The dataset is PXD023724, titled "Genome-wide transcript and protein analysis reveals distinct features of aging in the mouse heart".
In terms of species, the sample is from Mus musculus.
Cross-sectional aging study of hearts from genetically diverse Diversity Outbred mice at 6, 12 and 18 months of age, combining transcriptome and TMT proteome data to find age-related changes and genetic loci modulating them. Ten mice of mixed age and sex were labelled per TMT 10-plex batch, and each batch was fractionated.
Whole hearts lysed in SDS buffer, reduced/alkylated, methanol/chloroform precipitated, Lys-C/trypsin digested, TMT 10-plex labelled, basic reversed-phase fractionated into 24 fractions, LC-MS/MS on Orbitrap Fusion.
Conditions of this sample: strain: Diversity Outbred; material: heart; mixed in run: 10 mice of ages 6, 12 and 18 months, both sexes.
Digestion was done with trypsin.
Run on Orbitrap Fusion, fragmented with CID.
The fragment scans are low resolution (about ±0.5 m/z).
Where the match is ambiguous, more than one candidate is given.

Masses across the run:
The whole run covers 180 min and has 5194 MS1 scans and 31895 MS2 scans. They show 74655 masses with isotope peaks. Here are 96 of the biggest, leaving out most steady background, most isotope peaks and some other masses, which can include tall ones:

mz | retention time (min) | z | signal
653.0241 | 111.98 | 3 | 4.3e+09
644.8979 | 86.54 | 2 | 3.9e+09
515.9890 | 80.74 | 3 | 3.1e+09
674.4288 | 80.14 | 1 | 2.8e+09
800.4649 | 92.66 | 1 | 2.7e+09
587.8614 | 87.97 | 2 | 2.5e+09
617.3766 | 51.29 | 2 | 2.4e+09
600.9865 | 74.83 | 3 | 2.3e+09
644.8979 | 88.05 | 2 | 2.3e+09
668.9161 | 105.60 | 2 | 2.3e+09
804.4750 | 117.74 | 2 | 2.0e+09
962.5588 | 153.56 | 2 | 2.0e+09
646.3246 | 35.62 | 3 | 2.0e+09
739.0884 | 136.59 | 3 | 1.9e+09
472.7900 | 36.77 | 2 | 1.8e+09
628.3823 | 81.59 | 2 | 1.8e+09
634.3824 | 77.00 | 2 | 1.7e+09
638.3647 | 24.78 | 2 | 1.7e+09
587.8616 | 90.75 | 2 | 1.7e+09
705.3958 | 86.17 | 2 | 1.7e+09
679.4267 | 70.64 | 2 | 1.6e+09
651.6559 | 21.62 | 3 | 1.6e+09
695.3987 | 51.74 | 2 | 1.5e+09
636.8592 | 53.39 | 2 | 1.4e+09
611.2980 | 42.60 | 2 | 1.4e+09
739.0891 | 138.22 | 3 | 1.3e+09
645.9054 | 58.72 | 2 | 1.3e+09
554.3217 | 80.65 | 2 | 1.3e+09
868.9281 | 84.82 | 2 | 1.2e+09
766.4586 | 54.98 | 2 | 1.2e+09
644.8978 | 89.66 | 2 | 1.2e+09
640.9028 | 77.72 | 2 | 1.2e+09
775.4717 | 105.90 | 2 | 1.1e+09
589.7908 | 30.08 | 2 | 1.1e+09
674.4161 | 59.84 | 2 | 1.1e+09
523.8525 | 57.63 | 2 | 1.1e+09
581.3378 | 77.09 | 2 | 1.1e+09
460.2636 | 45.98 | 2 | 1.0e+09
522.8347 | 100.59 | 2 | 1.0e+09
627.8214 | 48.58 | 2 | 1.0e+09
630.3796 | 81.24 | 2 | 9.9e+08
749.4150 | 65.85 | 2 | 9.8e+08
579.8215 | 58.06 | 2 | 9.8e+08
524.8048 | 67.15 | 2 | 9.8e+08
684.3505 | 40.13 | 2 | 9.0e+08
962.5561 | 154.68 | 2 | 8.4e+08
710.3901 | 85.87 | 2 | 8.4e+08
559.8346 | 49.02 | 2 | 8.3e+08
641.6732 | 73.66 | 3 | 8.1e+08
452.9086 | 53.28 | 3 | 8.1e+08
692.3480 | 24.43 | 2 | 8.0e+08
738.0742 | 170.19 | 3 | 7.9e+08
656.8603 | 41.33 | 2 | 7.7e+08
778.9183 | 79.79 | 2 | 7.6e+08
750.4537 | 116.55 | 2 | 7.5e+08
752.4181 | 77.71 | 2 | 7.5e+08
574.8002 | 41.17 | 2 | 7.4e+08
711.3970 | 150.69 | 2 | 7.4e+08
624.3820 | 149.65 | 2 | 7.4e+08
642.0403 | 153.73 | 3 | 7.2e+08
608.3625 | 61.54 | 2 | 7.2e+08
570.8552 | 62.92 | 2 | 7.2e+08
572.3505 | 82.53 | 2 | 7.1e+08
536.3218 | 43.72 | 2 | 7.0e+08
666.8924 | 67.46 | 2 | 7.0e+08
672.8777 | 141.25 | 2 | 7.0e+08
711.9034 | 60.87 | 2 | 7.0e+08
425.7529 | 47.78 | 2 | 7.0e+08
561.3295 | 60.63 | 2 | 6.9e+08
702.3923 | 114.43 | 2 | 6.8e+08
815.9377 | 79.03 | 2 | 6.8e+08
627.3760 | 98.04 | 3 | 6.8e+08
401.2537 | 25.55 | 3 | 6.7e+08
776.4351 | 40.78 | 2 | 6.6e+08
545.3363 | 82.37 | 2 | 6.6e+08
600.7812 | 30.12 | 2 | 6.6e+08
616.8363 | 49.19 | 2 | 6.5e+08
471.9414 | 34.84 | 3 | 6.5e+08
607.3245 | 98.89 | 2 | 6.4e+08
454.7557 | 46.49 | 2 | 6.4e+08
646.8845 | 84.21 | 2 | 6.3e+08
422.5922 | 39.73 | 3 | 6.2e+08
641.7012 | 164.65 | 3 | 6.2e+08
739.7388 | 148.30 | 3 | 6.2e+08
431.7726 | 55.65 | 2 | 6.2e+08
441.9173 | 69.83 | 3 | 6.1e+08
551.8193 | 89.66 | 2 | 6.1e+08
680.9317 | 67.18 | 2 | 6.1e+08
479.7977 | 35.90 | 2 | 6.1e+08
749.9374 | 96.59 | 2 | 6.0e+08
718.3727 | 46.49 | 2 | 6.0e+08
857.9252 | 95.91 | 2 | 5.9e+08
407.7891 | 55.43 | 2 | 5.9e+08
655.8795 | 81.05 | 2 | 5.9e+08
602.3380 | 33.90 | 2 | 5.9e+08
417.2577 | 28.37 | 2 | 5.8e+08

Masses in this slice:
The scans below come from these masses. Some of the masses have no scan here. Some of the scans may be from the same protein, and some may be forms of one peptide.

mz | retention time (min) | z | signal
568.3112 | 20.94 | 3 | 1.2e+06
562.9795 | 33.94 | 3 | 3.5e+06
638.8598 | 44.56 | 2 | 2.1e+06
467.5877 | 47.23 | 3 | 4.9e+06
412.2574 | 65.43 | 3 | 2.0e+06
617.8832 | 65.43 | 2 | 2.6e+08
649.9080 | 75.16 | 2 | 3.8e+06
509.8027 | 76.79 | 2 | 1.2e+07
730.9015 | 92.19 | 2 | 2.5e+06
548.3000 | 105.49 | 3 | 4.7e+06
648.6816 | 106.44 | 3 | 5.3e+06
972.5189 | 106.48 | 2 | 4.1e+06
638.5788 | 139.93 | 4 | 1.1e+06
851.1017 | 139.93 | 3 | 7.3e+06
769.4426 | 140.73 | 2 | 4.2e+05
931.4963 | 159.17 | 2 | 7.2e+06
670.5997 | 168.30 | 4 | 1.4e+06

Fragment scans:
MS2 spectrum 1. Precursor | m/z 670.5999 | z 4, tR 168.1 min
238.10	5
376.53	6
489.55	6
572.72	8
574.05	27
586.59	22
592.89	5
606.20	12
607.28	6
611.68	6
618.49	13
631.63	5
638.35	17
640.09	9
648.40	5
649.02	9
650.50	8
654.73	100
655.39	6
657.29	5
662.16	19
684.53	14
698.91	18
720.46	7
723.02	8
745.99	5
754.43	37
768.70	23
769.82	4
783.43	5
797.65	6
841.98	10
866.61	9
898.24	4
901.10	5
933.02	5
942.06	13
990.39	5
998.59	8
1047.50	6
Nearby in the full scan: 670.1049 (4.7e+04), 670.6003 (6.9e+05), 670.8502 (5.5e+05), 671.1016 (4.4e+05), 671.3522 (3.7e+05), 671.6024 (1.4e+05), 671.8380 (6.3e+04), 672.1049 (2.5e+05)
Proposed sequence: (+229.16)-FPPLISINENDPDLM(+15.99)NPIK(+229.16) with a calcium ion in place of two protons (+37.947 Da) (unlocalised)
Reliability: long shot
From: NADH-ubiquinone oxidoreductase chain 5 (Mtnd5, P03921), if the peptide is right
Ions assigned:
376.53 y1+
489.55 y2+
586.59 y3+
654.73 y9-H2O++
684.53 b4+
720.46 y10++
754.43 b11++
797.65 b5+
841.98 y12++
866.61 b6-H2O+
942.06 y14++
998.59 y15++

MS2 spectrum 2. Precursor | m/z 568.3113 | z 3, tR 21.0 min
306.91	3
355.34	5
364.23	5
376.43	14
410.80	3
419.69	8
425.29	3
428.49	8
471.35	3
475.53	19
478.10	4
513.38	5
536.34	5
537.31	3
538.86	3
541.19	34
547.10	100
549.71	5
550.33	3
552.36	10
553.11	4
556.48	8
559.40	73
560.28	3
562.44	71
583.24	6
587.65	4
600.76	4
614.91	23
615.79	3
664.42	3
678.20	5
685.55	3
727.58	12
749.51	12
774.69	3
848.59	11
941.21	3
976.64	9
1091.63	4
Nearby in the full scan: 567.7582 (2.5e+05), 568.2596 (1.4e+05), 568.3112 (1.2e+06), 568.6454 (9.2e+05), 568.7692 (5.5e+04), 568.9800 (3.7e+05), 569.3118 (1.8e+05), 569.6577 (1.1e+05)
Proposed sequence: (+229.16)-TM(+15.99)AEAVQN(+0.98)HVK(+229.16)
Reliability: near certain
From: Thioredoxin reductase 2, mitochondrial (Txnrd2, Q9JLT4)
Ions assigned:
306.91 y3++
376.43 y1+
428.49 y5++
475.53 y2+
478.10 y6++
513.38 y7++
562.44 prec-H2O+++
614.91 b9++
664.42 b10++
727.58 y4+
749.51 b5+
848.59 b6+
976.64 b7+
1091.63 b8+

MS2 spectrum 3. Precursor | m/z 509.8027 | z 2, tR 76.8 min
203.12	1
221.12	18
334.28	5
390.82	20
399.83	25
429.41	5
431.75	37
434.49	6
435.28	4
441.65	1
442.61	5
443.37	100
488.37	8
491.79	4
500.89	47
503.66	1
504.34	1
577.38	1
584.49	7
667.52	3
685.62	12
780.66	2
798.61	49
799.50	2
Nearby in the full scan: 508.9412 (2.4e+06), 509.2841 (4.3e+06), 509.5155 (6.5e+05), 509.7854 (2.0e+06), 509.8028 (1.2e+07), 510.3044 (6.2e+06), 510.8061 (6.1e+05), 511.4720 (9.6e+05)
Proposed sequence: (+229.16)-IVAATLSD
Reliability: near certain
From: Aspartate aminotransferase, cytoplasmic (Got1, P05201)
Ions assigned:
203.12 y2-H2O+
221.12 y2+
334.28 y3+
488.37 y5-H2O+
500.89 prec-H2O++
577.38 y6+
584.49 b4+
667.52 b5-H2O+
685.62 b5+
780.66 b6-H2O+
798.61 b6+
799.50 b6+ M+1

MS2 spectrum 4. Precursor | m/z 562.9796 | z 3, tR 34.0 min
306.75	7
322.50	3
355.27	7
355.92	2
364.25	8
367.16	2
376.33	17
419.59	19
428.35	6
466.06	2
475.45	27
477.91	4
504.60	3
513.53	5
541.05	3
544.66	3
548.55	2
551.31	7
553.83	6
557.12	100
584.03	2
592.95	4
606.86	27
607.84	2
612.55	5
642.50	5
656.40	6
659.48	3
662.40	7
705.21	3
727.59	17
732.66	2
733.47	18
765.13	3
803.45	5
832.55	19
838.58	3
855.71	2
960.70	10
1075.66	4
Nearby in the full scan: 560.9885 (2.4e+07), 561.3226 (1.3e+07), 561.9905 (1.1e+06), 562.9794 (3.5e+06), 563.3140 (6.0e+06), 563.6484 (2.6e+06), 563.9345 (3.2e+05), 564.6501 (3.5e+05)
Relative to scan 2, this peptide measures about 16.00 Da lighter. The peaks in common include scan 2's y1+, y2+, y4+, y5++, y6++ and y7++. Shifted by that mass, divided by the ion's charge: scan 2's b5+ to 733.47, b6+ to 832.55, b7+ to 960.70, b8+ to 1075.66, b9++ to 606.86.
Proposed sequence: (+229.16)-TMAEAVQN(+0.98)HVK(+229.16)
Reliability: near certain
From: Thioredoxin reductase 2, mitochondrial (Txnrd2, Q9JLT4)
Ions assigned:
376.33 y1+
428.35 y5++
475.45 y2+
477.91 y6++
513.53 y7++
557.12 prec-H2O+++
606.86 b9++
612.55 y3+
656.40 b10++
662.40 b4+
727.59 y4+
733.47 b5+
832.55 b6+
838.58 y5-NH3+
855.71 y5+
960.70 b7+
1075.66 b8+

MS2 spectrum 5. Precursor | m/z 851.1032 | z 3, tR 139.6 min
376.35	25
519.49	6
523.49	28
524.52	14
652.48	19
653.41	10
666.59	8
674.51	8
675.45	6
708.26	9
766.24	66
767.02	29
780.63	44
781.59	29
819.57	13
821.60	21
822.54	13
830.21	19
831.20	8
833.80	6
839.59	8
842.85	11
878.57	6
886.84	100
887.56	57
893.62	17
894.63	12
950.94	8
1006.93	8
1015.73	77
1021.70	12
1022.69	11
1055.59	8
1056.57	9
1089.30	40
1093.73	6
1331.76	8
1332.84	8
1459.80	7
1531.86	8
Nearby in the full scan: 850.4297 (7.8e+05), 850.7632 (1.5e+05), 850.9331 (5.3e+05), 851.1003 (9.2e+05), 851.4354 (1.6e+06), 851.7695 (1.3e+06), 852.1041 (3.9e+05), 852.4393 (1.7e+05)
Proposed sequence: (+229.16)-GSSNVFSM(+15.99)FEQAQIQEFK(+229.16)
Reliability: near certain
From: Myosin regulatory light chain 2, atrial isoform (Myl7, Q9QVP4)
Ions assigned:
376.35 y1+
523.49 y2+
652.48 y3+
653.41 y3+ M+1
674.51 b5+
766.24 b12++
780.63 y4+
821.60 b6+
830.21 b13++
886.84 b14++
893.62 y5+
894.63 y5+ M+1
1021.70 y6+
1055.59 b8+
1331.76 b10+
1332.84 y9-NH3+
1459.80 b11+

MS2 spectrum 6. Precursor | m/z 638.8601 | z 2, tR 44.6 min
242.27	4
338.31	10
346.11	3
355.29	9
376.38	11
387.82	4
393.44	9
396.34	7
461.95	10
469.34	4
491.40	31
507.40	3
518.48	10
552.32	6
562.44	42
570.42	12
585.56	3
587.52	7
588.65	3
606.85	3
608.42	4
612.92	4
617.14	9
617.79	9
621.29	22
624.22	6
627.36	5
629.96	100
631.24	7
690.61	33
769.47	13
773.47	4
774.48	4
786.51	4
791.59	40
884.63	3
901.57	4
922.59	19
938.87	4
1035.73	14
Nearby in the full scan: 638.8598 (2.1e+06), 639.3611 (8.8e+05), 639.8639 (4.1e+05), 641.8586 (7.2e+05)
Proposed sequence: QLLMTQADK(+229.16)
Reliability: near certain
From: Myosin regulatory light chain 2, atrial isoform (Myl7, Q9QVP4)
Ions assigned:
242.27 b2+
338.31 b3-NH3+
355.29 b3+
376.38 y1+
396.34 y5++
461.95 y6++
469.34 b4-NH3+
491.40 y2+
518.48 y7++
562.44 y3+
570.42 b5-NH3+
587.52 b5+
588.65 b5+ M+1
629.96 prec-H2O++
690.61 y4+
769.47 b7-NH3+
773.47 y5-H2O+
774.48 y5-NH3+
786.51 b7+
791.59 y5+
884.63 b8-NH3+
901.57 b8+
922.59 y6+
1035.73 y7+

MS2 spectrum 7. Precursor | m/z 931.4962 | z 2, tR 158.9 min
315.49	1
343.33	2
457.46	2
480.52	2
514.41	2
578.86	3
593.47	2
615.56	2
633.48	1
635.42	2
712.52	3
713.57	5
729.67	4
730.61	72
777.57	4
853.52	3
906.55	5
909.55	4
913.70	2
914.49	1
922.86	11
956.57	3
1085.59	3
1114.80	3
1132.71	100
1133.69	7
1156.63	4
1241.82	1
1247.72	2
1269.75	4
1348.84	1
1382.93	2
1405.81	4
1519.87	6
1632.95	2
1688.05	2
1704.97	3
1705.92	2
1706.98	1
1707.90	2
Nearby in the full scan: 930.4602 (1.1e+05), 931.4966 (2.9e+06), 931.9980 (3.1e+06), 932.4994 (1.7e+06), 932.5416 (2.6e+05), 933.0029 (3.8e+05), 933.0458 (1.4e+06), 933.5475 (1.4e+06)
Proposed sequence: (+229.16)-LNGTDPEEAILSAFR
Reliability: near certain
From: Myosin regulatory light chain 2, atrial isoform (Myl7, Q9QVP4)
Ions assigned:
343.33 b1+
457.46 b2+
480.52 y4+
514.41 b3+
593.47 y5+
615.56 b4+
712.52 b5-H2O+
713.57 b5-NH3+
730.61 b5+
777.57 y7+
906.55 y8+
922.86 prec-H2O++
956.57 b7+
1085.59 b8+
1114.80 y10-H2O+
1132.71 y10+
1133.69 y10+ M+1
1156.63 b9+
1247.72 y11+
1269.75 b10+
1382.93 b11+
1405.81 y13+
1519.87 y14+
1688.05 b14+

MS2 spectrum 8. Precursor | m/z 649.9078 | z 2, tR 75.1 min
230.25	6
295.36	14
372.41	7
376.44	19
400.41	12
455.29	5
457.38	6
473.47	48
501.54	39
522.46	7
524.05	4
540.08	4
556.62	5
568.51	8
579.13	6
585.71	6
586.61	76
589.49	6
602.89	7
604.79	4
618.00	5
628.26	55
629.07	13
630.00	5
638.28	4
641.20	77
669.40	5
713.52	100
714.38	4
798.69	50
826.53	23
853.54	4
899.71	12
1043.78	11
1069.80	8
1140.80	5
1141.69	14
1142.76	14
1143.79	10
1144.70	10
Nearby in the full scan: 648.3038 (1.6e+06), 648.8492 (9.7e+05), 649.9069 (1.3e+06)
Proposed sequence: (+229.16)-GLTPDLPK(+229.16)
Reliability: near certain
From: Microtubule-associated protein (Map4, A0A0G2JFH2)
Ions assigned:
372.41 a2+
376.44 y1+
400.41 b2+
473.47 y2+ or a3+
501.54 b3+
568.51 y3-H2O+
586.61 y3+
641.20 prec-H2O++
713.52 b5+
714.38 b5+ M+1
798.69 y5+
826.53 b6+
899.71 y6+

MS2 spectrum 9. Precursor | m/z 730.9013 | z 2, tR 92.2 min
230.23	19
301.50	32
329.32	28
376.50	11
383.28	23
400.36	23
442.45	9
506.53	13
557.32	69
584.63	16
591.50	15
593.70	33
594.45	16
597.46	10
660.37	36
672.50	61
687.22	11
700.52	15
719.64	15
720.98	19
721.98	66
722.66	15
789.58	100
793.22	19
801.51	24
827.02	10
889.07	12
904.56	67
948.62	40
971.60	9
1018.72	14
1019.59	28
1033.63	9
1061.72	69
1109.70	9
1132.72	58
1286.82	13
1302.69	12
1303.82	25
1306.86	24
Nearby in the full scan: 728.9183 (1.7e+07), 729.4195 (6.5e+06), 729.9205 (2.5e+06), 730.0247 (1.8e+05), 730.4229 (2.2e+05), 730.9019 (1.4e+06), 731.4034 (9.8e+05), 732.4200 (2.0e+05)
Proposed sequence: (+229.16)-VIDDEFLPQR
Reliability: near certain
From: Microtubule-associated protein (Map4, A0A0G2JFH2)
Ions assigned:
301.50 a1+
329.32 b1+
383.28 y3-NH3+
400.36 y3+
442.45 b2+
557.32 b3+
660.37 y5+
672.50 b4+
721.98 prec-H2O++
789.58 y6+
801.51 b5+
904.56 y7+
948.62 b6+
1019.59 y8+
1061.72 b7+
1132.72 y9+
1286.82 b9+

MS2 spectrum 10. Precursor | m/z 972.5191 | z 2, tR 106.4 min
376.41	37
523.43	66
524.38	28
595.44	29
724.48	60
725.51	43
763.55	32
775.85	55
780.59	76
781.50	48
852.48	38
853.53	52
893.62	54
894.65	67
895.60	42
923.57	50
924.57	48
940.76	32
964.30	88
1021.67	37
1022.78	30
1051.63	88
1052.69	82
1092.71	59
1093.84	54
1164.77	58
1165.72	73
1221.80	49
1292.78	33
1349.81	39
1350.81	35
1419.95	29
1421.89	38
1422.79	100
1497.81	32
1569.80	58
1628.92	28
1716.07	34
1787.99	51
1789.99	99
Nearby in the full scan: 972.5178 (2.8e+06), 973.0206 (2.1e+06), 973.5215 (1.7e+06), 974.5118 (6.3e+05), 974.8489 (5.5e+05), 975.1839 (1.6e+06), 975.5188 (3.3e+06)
Compared with scan 5, this peptide measures about 607.26 Da lighter. Recurring here: that scan's y1+, y2+, y4+, y5+ and y6+. Shifted by that mass: scan 5's b10+ to 724.48 (b4+ here), b11+ to 852.48 (b5+ here).
Proposed sequence: (+229.16)-SMFEQAQIQEFK(+229.16)
Reliability: near certain
From: Myosin regulatory light chain 2, atrial isoform (Myl7, Q9QVP4)
Ions assigned:
376.41 y1+
523.43 y2+
524.38 y2+ M+1
595.44 b3+
724.48 b4+
780.59 y4+
781.50 y4+ M+1
852.48 b5+
893.62 y5+
923.57 b6+
1021.67 y6+
1022.78 y6+ M+1
1051.63 b7+
1092.71 y7+
1164.77 b8+
1292.78 b9+
1349.81 y9+
1350.81 y9+ M+1
1421.89 b10+

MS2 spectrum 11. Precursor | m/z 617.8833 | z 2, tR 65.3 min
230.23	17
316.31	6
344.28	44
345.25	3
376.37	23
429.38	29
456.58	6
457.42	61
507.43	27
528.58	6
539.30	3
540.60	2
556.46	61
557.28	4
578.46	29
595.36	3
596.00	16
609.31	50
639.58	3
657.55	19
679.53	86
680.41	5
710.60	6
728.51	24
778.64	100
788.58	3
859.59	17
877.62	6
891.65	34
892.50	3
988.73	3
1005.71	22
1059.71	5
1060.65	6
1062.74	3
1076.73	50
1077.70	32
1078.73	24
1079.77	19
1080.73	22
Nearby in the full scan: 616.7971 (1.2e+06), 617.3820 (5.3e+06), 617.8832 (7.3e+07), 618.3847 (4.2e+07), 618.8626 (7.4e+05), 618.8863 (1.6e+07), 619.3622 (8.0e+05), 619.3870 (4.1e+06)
Proposed sequence: (+229.16)-NIVTAMK(+229.16)
Reliability: near certain
From: Flavin reductase (NADPH) (Blvrb, Q923D2)
Ions assigned:
316.31 a1+
344.28 b1+
376.37 y1+
429.38 a2+
457.42 b2+
507.43 y2+
528.58 a3+
539.30 b3-NH3+
556.46 b3+
557.28 b3+ M+1
578.46 y3+
609.31 prec-H2O++
639.58 b4-H2O+
657.55 b4+
679.53 y4+
680.41 y4+ M+1
710.60 b5-H2O+
728.51 b5+
778.64 y5+
859.59 b6+
891.65 y6+
892.50 y6+ M+1

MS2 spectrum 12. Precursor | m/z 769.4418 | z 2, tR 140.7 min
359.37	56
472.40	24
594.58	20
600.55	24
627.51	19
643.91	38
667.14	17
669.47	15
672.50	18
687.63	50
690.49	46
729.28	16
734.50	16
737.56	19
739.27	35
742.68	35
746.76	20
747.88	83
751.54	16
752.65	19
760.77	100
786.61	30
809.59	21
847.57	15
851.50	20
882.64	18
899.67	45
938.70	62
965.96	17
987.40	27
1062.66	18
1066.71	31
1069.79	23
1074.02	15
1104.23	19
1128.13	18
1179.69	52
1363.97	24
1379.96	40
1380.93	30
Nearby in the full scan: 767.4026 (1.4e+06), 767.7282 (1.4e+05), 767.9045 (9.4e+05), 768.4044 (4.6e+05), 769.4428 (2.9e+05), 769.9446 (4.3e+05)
Proposed sequence: (+229.16)-ELQSVLSTYLR
Reliability: near certain
From: Rho guanine nucleotide exchange factor 7 (Arhgef7, Q9ES28)
Ions assigned:
359.37 b1+
472.40 b2+
600.55 b3+
669.47 b4-H2O+
687.63 b4+
734.50 y6-H2O+
752.65 y6+
760.77 prec-H2O++
786.61 b5+
851.50 y7+
882.64 b6-NH3+
899.67 b6+
938.70 y8+
1066.71 y9+
1069.79 b8-H2O+
1179.69 y10+
1363.97 b10+

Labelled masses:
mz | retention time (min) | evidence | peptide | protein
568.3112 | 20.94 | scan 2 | (+229.16)-TM(+15.99)AEAVQN(+0.98)HVK(+229.16) | Txnrd2
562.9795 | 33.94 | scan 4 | (+229.16)-TMAEAVQN(+0.98)HVK(+229.16) | Txnrd2
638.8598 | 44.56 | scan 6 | QLLMTQADK(+229.16) | Myl7
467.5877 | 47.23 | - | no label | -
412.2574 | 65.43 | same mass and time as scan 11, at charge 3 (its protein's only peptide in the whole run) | (+229.16)-NIVTAMK(+229.16) | Blvrb (rests on one peptide)
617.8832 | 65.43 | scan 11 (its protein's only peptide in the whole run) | (+229.16)-NIVTAMK(+229.16) | Blvrb (rests on one peptide)
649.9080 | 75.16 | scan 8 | (+229.16)-GLTPDLPK(+229.16) | Map4
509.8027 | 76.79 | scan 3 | (+229.16)-IVAATLSD | Got1
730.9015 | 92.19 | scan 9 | (+229.16)-VIDDEFLPQR | Map4
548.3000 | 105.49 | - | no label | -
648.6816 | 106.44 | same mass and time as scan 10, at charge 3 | (+229.16)-SMFEQAQIQEFK(+229.16) | Myl7
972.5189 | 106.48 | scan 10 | (+229.16)-SMFEQAQIQEFK(+229.16) | Myl7
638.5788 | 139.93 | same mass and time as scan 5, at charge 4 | (+229.16)-GSSNVFSM(+15.99)FEQAQIQEFK(+229.16) | Myl7
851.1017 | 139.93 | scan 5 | (+229.16)-GSSNVFSM(+15.99)FEQAQIQEFK(+229.16) | Myl7
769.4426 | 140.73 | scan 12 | (+229.16)-ELQSVLSTYLR | Arhgef7
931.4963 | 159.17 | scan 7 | (+229.16)-LNGTDPEEAILSAFR | Myl7
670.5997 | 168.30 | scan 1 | (+229.16)-FPPLISINENDPDLM(+15.99)NPIK(+229.16), carrying a calcium ion in place of two protons (+37.947 Da) at an undetermined site (only a guess) | Mtnd5, if the peptide is right

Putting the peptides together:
- Scans 5, 6, 7 and 10: 4 peptides of Myosin regulatory light chain 2, atrial isoform (Myl7, Q9QVP4). These scans cover residues 21-38, 98-112 and 129-137 of its 175 residues.
- Scans 8 and 9: 2 peptides of Microtubule-associated protein (Map4, A0A0G2JFH2). These scans cover residues 108-117 and 1076-1083 of its 1441 residues.